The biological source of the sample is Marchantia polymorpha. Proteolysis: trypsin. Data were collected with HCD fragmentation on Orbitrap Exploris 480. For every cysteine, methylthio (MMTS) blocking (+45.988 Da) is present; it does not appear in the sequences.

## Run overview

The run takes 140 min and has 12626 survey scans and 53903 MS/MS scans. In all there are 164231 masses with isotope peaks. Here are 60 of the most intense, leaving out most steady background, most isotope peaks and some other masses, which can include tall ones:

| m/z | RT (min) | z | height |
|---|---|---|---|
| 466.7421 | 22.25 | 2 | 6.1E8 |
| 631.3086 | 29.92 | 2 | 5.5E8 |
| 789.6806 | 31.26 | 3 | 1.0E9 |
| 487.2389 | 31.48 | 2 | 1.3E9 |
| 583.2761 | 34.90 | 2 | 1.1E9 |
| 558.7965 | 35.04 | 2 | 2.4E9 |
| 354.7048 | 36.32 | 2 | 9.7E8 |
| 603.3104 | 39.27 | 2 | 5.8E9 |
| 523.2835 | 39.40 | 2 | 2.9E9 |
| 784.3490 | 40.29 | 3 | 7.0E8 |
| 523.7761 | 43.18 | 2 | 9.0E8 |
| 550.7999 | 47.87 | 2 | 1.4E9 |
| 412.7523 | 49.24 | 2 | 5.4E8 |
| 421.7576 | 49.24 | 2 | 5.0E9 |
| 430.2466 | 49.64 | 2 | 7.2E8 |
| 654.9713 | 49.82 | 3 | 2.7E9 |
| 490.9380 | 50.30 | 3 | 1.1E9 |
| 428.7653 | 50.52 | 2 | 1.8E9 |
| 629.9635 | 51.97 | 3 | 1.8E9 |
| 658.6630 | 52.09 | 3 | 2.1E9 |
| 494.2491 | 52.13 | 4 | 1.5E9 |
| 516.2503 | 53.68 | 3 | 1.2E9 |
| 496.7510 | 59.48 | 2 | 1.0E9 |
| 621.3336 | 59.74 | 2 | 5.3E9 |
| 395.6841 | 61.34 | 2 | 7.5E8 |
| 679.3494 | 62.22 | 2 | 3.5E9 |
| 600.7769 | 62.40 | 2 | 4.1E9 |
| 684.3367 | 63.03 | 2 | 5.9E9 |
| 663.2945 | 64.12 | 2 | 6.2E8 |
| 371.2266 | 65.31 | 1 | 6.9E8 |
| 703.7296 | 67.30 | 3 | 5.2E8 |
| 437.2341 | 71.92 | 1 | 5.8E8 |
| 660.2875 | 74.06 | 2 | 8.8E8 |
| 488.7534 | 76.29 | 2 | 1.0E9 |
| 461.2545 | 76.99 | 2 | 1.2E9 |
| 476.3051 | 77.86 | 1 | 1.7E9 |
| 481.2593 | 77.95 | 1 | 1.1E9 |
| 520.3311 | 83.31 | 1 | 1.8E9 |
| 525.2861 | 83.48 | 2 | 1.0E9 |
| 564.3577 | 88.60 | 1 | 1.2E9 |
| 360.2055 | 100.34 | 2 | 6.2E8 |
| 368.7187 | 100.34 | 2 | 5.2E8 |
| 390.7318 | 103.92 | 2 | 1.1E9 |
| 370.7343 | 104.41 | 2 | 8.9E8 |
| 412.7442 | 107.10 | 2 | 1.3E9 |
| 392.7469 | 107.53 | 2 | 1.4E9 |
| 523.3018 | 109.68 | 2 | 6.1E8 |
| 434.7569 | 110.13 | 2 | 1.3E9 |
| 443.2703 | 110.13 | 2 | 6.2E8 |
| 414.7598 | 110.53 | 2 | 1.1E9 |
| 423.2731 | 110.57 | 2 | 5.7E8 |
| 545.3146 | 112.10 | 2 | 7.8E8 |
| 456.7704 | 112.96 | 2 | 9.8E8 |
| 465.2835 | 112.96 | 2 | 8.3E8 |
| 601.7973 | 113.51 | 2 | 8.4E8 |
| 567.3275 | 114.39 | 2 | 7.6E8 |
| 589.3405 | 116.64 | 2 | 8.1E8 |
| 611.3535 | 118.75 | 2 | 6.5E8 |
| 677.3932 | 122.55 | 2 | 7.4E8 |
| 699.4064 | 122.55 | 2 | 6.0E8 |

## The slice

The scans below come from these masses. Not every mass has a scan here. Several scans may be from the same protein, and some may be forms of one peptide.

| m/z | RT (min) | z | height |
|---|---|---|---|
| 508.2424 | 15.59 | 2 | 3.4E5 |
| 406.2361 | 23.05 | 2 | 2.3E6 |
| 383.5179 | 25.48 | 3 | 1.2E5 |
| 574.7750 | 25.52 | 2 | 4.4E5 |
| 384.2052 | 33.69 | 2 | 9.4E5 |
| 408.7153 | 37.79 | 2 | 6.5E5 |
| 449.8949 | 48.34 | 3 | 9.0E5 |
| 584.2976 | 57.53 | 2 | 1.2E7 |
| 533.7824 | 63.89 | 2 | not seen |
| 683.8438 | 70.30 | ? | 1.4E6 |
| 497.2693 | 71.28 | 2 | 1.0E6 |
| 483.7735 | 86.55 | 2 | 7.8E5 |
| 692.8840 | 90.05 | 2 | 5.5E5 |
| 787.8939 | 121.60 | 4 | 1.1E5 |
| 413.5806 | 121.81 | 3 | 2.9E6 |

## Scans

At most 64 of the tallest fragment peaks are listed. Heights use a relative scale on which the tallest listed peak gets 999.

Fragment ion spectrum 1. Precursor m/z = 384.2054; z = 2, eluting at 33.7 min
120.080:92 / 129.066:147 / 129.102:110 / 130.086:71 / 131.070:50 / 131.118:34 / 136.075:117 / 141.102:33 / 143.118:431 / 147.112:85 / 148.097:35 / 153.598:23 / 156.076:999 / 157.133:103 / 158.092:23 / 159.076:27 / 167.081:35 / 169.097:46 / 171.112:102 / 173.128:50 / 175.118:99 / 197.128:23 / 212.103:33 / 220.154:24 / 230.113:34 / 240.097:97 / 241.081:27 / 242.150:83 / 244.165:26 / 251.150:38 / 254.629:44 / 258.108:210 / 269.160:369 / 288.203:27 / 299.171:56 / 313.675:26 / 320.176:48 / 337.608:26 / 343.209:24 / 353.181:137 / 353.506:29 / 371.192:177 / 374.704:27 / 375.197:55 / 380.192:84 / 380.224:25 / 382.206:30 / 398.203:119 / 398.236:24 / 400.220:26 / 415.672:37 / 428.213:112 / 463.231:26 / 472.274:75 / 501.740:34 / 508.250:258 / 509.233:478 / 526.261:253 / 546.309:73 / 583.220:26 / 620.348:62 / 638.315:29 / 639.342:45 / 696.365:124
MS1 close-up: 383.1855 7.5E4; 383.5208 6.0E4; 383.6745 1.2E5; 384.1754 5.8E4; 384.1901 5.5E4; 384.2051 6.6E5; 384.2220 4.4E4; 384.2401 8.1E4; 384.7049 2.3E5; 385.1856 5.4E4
Interpretation: AGIQEIH (prob. 0.99)
Fragment matches: 129.066 -> b2 | 143.118 -> int GI-CO | 156.076 -> y1 | 171.112 -> int GI | 230.113 -> int QE-CO | 240.097 -> int QE-H2O | 242.150 -> b3 | 251.150 -> y2-H2O | 254.629 -> y4-H2O++ | 258.108 -> int QE | 269.160 -> y2 | 299.171 -> int GIQ | 320.176 -> y5++ | 353.181 -> b4-NH3 | 371.192 -> int IQE | 375.197 -> parent-H2O++ | 380.192 -> y3-H2O | 398.203 -> y3 | 428.213 -> int GIQE | 508.250 -> y4-H2O | 509.233 -> y4-NH3 | 526.261 -> y4 | 639.342 -> y5 | 696.365 -> y6

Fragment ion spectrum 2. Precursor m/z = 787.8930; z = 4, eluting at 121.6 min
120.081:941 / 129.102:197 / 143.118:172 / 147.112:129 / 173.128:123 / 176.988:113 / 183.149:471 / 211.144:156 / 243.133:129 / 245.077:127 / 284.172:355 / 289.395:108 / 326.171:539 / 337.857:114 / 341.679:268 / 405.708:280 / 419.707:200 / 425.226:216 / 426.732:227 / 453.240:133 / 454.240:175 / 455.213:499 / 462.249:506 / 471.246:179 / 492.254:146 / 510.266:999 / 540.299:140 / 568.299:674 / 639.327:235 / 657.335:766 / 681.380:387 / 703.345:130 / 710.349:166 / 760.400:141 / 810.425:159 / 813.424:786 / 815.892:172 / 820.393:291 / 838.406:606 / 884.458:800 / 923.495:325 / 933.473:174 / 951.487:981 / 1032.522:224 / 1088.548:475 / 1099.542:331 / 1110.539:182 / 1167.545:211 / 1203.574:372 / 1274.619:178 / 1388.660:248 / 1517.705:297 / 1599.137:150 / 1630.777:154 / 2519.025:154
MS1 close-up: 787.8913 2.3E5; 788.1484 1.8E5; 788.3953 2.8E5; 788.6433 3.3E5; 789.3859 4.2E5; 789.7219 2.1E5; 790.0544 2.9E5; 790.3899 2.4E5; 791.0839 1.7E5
Interpretation: HKDESIAGLPIDELIENADGFAGVFPEHK (prob. 0.99)
Fragment matches: 120.081 -> immonium F | 129.102 -> y1-H2O | 147.112 -> y1 | 183.149 -> int LP-CO | 211.144 -> int LP | 243.133 -> int EL | 245.077 -> int DE | 284.172 -> y2 | 326.171 -> int PID | 419.707 -> b8++ | 455.213 -> int PIDE | 471.246 -> int IDEL | 492.254 -> y4-H2O | 510.266 -> y4 | 568.299 -> int PIDEL | 639.327 -> y5-H2O | 657.335 -> y5 | 681.380 -> int PIDELI | 703.345 -> b13++ | 710.349 -> b6 | 813.424 -> y7 | 815.892 -> y15++ | 820.393 -> b8-H2O | 838.406 -> b8 | 884.458 -> y8 | 923.495 -> a9 | 933.473 -> b9-H2O | 951.487 -> b9 | 1088.548 -> y10 | 1099.542 -> y20++ | 1203.574 -> y11 | 1274.619 -> y12 | 1388.660 -> y13 | 1517.705 -> y14 | 1630.777 -> y15

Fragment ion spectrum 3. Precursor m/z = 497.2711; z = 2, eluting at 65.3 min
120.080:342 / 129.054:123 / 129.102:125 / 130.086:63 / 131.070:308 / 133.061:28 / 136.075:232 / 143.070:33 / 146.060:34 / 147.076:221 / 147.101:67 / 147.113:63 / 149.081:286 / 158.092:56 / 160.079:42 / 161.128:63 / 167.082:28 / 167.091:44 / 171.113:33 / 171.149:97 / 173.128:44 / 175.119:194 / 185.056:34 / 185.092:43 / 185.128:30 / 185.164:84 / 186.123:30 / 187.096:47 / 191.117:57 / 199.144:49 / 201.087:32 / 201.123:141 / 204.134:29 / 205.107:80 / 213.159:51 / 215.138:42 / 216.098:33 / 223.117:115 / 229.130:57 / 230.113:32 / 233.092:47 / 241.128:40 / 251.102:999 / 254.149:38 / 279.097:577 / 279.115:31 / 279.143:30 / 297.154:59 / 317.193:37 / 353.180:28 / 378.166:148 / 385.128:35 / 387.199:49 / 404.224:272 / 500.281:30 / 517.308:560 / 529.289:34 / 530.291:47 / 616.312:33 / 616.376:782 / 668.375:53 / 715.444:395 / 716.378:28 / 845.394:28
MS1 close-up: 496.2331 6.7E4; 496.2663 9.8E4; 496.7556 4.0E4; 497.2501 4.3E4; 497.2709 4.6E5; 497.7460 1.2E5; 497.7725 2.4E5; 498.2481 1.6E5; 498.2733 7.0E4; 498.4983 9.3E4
Interpretation: DYVVLSAAR (prob. 0.99)
Fragment matches: 136.075 -> immonium Y | 158.092 -> y1-NH3 | 171.149 -> int VV-CO | 173.128 -> int LS-CO | 175.119 -> y1 | 185.164 -> int VL-CO | 199.144 -> int VV | 201.123 -> int LS | 213.159 -> int VL | 229.130 -> y2-NH3 | 230.113 -> int SAA | 251.102 -> a2 | 279.097 -> b2 | 317.193 -> y3 | 378.166 -> b3 | 387.199 -> y4-NH3 | 404.224 -> y4 | 500.281 -> y5-NH3 | 517.308 -> y5 | 616.376 -> y6 | 715.444 -> y7

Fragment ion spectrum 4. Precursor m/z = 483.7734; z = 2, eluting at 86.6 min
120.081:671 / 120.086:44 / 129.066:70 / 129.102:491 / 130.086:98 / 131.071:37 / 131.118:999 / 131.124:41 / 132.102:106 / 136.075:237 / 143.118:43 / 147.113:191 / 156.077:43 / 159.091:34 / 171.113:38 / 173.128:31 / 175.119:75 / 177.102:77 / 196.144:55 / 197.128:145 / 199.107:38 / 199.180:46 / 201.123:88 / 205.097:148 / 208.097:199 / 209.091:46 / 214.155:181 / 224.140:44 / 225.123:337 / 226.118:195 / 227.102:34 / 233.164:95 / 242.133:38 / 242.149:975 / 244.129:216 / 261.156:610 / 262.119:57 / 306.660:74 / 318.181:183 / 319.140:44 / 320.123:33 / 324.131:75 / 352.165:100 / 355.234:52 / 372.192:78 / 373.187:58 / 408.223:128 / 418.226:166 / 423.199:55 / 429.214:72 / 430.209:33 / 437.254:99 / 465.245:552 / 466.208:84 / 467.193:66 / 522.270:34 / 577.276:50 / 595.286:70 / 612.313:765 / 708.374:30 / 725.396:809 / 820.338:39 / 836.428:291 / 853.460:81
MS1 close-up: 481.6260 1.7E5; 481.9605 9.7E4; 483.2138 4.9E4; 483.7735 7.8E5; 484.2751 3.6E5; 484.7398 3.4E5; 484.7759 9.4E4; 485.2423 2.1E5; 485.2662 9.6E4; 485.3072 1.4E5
Interpretation: LQIFGFNK (prob. 0.99)
Fragment matches: 120.081 -> immonium F | 129.102 -> y1-H2O | 130.086 -> y1-NH3 | 147.113 -> y1 | 177.102 -> int FG-CO | 205.097 -> int FG | 214.155 -> a2 | 224.140 -> b2-H2O | 225.123 -> b2-NH3 | 242.149 -> b2 | 244.129 -> y2-NH3 | 261.156 -> y2 | 262.119 -> int FN | 306.660 -> y5++ | 318.181 -> int IFG | 319.140 -> int GFN | 352.165 -> int FGF | 355.234 -> b3 | 408.223 -> y3 | 465.245 -> y4 | 466.208 -> int FGFN | 595.286 -> y5-NH3 | 612.313 -> y5 | 708.374 -> y6-NH3 | 725.396 -> y6 | 836.428 -> y7-NH3 | 853.460 -> y7

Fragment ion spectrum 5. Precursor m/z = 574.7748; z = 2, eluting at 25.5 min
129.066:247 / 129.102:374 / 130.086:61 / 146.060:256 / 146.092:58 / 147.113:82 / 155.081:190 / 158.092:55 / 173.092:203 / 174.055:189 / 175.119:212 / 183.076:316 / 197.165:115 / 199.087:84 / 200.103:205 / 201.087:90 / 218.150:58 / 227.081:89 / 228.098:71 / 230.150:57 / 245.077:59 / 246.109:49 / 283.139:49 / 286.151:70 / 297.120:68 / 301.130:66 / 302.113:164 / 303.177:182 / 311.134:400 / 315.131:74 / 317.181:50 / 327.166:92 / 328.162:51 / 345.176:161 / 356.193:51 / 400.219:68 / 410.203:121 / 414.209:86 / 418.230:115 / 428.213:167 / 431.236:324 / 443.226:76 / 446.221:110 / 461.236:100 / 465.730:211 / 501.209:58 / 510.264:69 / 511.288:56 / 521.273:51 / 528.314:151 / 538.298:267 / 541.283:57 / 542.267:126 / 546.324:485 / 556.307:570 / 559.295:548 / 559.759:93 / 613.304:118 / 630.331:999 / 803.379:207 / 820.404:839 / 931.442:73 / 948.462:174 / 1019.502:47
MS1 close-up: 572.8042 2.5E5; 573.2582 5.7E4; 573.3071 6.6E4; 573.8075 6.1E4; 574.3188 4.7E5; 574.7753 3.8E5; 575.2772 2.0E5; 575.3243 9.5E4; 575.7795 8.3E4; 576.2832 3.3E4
Interpretation: EAQW(+3.99)AQQQR (prob. 0.90)
Fragment matches: 158.092 -> y1-NH3 | 173.092 -> a2 | 175.119 -> y1 | 183.076 -> b2-H2O | 200.103 -> int AQ | 201.087 -> b2 | 286.151 -> y2-NH3 | 303.177 -> y2 | 311.134 -> b3-H2O | 328.162 -> int AQQ | 414.209 -> y3-NH3 | 431.236 -> y3 | 501.209 -> b4-H2O | 541.283 -> y4-H2O | 542.267 -> y4-NH3 | 559.295 -> y4 | 613.304 -> y5-NH3 | 630.331 -> y5 | 803.379 -> y6-NH3 | 820.404 -> y6 | 931.442 -> y7-NH3 | 948.462 -> y7 | 1019.502 -> y8

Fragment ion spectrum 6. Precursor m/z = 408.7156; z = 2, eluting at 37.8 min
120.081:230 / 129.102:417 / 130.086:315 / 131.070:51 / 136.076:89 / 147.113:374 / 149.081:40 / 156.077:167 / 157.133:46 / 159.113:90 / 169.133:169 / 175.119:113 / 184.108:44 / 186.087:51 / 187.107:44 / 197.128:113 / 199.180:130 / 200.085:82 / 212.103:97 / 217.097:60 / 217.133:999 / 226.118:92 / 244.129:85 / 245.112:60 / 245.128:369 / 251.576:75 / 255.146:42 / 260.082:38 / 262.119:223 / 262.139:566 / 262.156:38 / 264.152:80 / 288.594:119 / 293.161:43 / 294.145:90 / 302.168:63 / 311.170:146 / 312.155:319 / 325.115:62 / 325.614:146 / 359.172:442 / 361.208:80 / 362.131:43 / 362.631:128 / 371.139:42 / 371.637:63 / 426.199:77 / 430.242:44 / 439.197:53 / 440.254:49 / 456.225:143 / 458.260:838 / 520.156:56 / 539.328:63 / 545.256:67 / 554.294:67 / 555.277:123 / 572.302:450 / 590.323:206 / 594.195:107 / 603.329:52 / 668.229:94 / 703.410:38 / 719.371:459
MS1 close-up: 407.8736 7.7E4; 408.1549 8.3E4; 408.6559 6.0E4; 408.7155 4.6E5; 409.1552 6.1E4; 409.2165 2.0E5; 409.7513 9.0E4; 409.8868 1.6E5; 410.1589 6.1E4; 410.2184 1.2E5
Interpretation: PFNPVDK (prob. 0.99)
Fragment matches: 120.081 -> immonium F | 129.102 -> y1-H2O | 130.086 -> y1-NH3 | 147.113 -> y1 | 169.133 -> int PV-CO | 184.108 -> int NP-CO | 197.128 -> int PV | 212.103 -> int NP | 217.133 -> a2 | 244.129 -> y2-H2O | 245.112 -> y2-NH3 | 245.128 -> b2 | 262.119 -> int FN | 262.139 -> y2 | 311.170 -> int NPV | 312.155 -> int PVD | 359.172 -> b3 | 361.208 -> y3 | 426.199 -> int NPVD | 439.197 -> b4-NH3 | 440.254 -> y4-H2O | 456.225 -> b4 | 458.260 -> y4 | 554.294 -> y5-H2O | 555.277 -> y5-NH3 | 572.302 -> y5 | 719.371 -> y6

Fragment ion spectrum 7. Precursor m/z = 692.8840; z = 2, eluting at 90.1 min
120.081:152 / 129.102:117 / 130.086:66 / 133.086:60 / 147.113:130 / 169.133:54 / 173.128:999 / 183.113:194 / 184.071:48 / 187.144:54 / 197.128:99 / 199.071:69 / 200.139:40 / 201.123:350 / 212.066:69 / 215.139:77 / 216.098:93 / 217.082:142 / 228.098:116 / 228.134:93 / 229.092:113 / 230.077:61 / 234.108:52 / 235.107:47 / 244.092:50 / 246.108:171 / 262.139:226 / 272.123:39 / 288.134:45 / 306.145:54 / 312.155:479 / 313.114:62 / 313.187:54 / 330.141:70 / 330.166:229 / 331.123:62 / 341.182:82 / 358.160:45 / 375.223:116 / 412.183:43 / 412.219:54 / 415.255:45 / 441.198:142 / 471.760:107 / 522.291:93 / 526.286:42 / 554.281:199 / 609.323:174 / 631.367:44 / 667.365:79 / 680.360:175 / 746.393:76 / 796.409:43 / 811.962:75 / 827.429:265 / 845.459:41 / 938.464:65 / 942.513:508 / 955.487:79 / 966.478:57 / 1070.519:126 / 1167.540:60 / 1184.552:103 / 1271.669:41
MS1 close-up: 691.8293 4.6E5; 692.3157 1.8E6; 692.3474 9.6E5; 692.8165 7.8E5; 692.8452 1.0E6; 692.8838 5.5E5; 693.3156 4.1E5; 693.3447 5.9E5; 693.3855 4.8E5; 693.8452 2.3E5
Interpretation: ISEIPVDELIEK (prob. 0.99)
Fragment matches: 129.102 -> y1-H2O | 130.086 -> y1-NH3 | 147.113 -> y1 | 169.133 -> int PV-CO | 173.128 -> a2 | 183.113 -> b2-H2O | 197.128 -> int PV | 199.071 -> int SE-H2O | 201.123 -> b2 | 217.082 -> int SE | 312.155 -> b3-H2O | 330.166 -> b3 | 358.160 -> int DEL | 441.198 -> int PVDE | 471.760 -> y8++ | 522.291 -> b5-H2O | 554.281 -> int PVDEL | 631.367 -> y5 | 667.365 -> int PVDELI | 746.393 -> y6 | 845.459 -> y7 | 942.513 -> y8 | 1271.669 -> y11

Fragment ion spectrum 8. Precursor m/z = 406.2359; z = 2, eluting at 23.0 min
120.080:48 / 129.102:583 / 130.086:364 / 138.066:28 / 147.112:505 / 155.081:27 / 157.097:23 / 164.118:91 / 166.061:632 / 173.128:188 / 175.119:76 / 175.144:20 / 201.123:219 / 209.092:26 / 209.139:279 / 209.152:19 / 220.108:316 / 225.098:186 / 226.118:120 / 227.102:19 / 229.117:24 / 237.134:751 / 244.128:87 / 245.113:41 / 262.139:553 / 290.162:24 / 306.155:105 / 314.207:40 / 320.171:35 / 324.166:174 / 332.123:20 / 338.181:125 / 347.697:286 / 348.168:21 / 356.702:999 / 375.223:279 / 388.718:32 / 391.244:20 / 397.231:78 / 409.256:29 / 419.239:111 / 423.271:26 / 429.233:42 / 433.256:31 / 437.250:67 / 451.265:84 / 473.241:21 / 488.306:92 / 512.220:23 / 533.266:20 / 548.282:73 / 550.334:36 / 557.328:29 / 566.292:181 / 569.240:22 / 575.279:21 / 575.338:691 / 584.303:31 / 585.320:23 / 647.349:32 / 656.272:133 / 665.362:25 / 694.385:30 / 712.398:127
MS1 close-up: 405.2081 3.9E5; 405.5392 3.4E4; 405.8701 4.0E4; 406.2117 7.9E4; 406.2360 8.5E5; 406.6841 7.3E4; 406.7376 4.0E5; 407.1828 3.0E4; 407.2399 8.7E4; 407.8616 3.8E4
Interpretation: VHSIIDK (prob. 0.98)
Fragment matches: 129.102 -> y1-H2O | 130.086 -> y1-NH3 | 147.112 -> y1 | 173.128 -> int SI-CO | 201.123 -> int SI | 209.139 -> a2 | 225.098 -> int HS | 229.117 -> int ID | 237.134 -> b2 | 244.128 -> y2-H2O | 245.113 -> y2-NH3 | 262.139 -> y2 | 306.155 -> b3-H2O | 314.207 -> int SII | 320.171 -> int HSI-H2O | 324.166 -> b3 | 338.181 -> int HSI | 347.697 -> y6-H2O++ | 356.702 -> y6++ | 375.223 -> y3 | 397.231 -> parent-H2O++ | 409.256 -> a4 | 419.239 -> b4-H2O | 429.233 -> int SIID | 437.250 -> b4 | 451.265 -> int HSII | 488.306 -> y4 | 550.334 -> b5 | 557.328 -> y5-H2O | 575.338 -> y5 | 647.349 -> b6-H2O | 665.362 -> b6 | 694.385 -> y6-H2O | 712.398 -> y6

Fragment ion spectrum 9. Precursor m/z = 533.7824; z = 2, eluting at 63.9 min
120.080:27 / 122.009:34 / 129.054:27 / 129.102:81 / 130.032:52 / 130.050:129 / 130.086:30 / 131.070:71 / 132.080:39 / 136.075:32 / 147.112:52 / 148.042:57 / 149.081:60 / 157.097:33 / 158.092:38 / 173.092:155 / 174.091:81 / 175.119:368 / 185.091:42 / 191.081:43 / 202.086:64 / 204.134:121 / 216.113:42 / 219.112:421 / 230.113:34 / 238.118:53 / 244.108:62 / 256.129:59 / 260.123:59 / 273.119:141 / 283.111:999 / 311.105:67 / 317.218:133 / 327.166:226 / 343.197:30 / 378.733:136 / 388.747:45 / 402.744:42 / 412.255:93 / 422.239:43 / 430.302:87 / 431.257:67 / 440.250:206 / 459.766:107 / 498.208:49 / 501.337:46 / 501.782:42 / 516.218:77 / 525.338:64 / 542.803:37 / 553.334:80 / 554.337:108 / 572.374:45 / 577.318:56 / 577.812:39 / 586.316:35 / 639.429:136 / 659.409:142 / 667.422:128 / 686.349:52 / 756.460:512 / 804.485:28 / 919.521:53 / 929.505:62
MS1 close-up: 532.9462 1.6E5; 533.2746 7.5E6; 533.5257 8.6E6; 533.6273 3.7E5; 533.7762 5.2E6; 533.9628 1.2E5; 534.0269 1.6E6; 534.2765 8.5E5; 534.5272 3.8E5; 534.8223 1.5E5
Interpretation: M(+15.99)YPSAALLGK (prob. 0.99)
Fragment matches: 129.102 -> y1-H2O | 130.086 -> y1-NH3 | 136.075 -> immonium Y | 147.112 -> y1 | 204.134 -> y2 | 230.113 -> int SAA | 238.118 -> int PSA-H2O | 256.129 -> int PSA | 283.111 -> a2 | 311.105 -> b2 | 317.218 -> y3 | 327.166 -> int PSAA | 343.197 -> int SAAL | 378.733 -> y8++ | 430.302 -> y4 | 440.250 -> int PSAAL | 501.337 -> y5 | 501.782 -> parent-CH4SO++ | 553.334 -> int PSAALL | 572.374 -> y6 | 659.409 -> y7 | 686.349 -> b7-CH4SO | 756.460 -> y8 | 919.521 -> y9

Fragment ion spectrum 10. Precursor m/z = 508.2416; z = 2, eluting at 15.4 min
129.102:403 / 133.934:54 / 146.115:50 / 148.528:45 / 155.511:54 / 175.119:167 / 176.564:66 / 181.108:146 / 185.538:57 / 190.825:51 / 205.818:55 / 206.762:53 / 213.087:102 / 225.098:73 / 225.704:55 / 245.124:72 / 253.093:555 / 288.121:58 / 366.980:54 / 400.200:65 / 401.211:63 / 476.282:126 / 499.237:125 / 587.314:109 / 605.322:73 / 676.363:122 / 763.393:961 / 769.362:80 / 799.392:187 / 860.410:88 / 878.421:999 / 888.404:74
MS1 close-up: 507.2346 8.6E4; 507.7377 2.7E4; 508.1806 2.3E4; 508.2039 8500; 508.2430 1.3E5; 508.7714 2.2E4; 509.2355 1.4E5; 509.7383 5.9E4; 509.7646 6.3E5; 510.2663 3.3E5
Interpretation: HDSAETISR (prob. 0.99)
Fragment matches: 175.119 -> y1 | 225.098 -> a2 | 245.124 -> y2-NH3 | 253.093 -> b2 | 288.121 -> int SAE | 476.282 -> y4 | 499.237 -> parent-H2O++ | 587.314 -> y5-H2O | 605.322 -> y5 | 676.363 -> y6 | 763.393 -> y7 | 860.410 -> y8-H2O | 878.421 -> y8

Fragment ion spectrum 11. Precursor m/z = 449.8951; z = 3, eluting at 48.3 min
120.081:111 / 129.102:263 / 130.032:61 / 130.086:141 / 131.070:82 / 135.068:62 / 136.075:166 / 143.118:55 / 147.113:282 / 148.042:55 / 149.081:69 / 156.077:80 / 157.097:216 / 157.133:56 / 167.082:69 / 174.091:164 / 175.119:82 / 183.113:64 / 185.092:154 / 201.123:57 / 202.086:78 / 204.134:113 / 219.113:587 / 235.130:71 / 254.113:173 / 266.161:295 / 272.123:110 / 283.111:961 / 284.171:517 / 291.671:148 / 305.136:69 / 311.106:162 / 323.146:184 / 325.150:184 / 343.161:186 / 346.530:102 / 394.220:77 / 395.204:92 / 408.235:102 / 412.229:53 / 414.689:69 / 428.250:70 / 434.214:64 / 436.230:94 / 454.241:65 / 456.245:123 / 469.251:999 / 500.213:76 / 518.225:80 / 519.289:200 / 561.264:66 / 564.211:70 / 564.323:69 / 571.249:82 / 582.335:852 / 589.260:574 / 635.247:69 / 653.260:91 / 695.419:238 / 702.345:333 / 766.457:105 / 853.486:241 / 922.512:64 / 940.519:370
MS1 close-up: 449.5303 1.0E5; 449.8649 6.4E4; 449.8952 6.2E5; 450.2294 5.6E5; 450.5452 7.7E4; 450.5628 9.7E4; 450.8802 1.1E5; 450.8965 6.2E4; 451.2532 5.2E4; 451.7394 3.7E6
Interpretation: M(+15.99)YPSSALLGQHK (prob. 0.99)
Fragment matches: 129.102 -> y1-H2O | 130.086 -> y1-NH3 | 136.075 -> immonium Y | 147.113 -> y1 | 157.097 -> int PS-CO | 167.082 -> int PS-H2O | 185.092 -> int PS | 235.130 -> y4++ | 254.113 -> int PSS-H2O | 266.161 -> y2-H2O | 272.123 -> int PSS | 283.111 -> a2 | 284.171 -> y2 | 291.671 -> y5++ | 311.106 -> b2 | 323.146 -> int GQH | 343.161 -> int PSSA | 346.530 -> y10+++ | 394.220 -> y3-H2O | 395.204 -> y3-NH3 | 412.229 -> y3 | 436.230 -> int LGQH | 456.245 -> int PSSAL | 469.251 -> y4 | 518.225 -> b5-CH4SO | 519.289 -> y10++ | 564.211 -> b5-H2O | 582.335 -> y5 | 589.260 -> b6-CH4SO | 635.247 -> b6-H2O | 653.260 -> b6 | 695.419 -> y6 | 702.345 -> b7-CH4SO | 766.457 -> y7 | 853.486 -> y8 | 922.512 -> y9-H2O | 940.519 -> y9

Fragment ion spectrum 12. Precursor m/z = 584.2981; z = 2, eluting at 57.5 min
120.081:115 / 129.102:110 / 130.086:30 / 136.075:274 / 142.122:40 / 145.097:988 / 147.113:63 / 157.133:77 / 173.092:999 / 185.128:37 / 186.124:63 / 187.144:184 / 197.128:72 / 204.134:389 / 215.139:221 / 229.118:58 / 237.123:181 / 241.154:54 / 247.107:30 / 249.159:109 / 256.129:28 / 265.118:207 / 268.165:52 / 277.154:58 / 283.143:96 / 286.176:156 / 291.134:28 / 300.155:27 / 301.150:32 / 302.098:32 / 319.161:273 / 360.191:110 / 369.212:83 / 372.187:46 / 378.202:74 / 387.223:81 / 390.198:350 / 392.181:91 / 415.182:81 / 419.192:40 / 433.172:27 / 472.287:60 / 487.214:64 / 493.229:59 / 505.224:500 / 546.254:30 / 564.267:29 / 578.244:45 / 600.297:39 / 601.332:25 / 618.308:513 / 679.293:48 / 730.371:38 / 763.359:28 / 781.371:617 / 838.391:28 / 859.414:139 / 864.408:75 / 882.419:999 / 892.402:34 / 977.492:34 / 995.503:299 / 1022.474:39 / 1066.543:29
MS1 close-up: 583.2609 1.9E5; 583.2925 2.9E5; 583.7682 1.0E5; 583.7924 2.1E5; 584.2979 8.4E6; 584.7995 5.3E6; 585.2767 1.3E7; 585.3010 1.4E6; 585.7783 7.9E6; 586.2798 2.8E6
Interpretation: TAITYIDADGK (prob. 0.99)
Fragment matches: 129.102 -> y1-H2O | 130.086 -> y1-NH3 | 136.075 -> immonium Y | 145.097 -> a2 | 147.113 -> y1 | 157.133 -> int AI-CO | 173.092 -> b2 | 185.128 -> int AI | 186.124 -> y2-H2O | 187.144 -> int IT-CO | 197.128 -> int IT-H2O | 204.134 -> y2 | 215.139 -> int IT | 229.118 -> int ID | 237.123 -> int TY-CO | 247.107 -> int TY-H2O | 249.159 -> int YI-CO | 265.118 -> int TY | 268.165 -> b3-H2O | 277.154 -> int YI | 286.176 -> b3 | 300.155 -> int IDA | 301.150 -> y3-H2O | 302.098 -> int DAD | 319.161 -> y3 | 360.191 -> int ITY-H2O | 369.212 -> b4-H2O | 372.187 -> y4-H2O | 378.202 -> int ITY | 387.223 -> b4 | 390.198 -> y4 | 392.181 -> int YID | 415.182 -> int IDAD | 487.214 -> y5-H2O | 493.229 -> int TYID | 505.224 -> y5 | 600.297 -> y6-H2O | 618.308 -> y6 | 763.359 -> y7-H2O | 781.371 -> y7 | 864.408 -> y8-H2O | 882.419 -> y8 | 977.492 -> y9-H2O | 995.503 -> y9 | 1066.543 -> y10
Probably co-isolated: FYEEEPLSR (2+, m/z 585.28): 472.287 -> y4 | 601.332 -> y5 | 730.371 -> y6 | 859.414 -> y7 | 1022.474 -> y8

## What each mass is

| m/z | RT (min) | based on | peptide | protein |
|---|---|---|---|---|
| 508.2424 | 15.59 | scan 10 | HDSAETISR | a variant or close relative of Plasma membrane ATPase (A0AAF6B024) |
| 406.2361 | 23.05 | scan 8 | VHSIIDK | a variant or close relative of Plasma membrane ATPase (A0AAF6B024) |
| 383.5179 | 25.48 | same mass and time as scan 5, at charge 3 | EAQW(+3.99)AQQQR | a variant or close relative of Plasma membrane ATPase (A0AAF6B024) |
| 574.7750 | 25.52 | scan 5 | EAQW(+3.99)AQQQR | a variant or close relative of Plasma membrane ATPase (A0AAF6B024) |
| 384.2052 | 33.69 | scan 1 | AGIQEIH | a variant or close relative of Plasma membrane ATPase (A0AAF6B024) |
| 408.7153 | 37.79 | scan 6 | PFNPVDK | a variant or close relative of Plasma membrane ATPase (A0AAF6B024) |
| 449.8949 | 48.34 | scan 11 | M(+15.99)YPSSALLGQHK | a variant or close relative of Plasma membrane ATPase (A0AAF6B024) |
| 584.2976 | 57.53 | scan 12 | TAITYIDADGK | a variant or close relative of Plasma membrane ATPase (A0AAF6B024) |
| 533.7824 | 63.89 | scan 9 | M(+15.99)YPSAALLGK | a variant or close relative of Plasma membrane ATPase (A0AAF6B024) |
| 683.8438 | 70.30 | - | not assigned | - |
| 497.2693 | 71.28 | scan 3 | DYVVLSAAR | a variant or close relative of Plasma membrane ATPase (A0AAF6B024) |
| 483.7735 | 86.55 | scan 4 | LQIFGFNK | a variant or close relative of Plasma membrane ATPase (A0AAF6B024) |
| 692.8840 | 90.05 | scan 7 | ISEIPVDELIEK | a variant or close relative of Plasma membrane ATPase (A0AAF6B024) |
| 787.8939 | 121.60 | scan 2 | HKDESIAGLPIDELIENADGFAGVFPEHK | a variant or close relative of Plasma membrane ATPase (A0AAF6B024) |
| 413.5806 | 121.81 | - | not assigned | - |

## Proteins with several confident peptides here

- Scans 1, 2, 3, 4, 5, 6, 7, 8, 9, 10, 11 and 12: 12 peptides of Plasma membrane ATPase (Mp_3g12390, A0AAF6B024) or of its close relatives.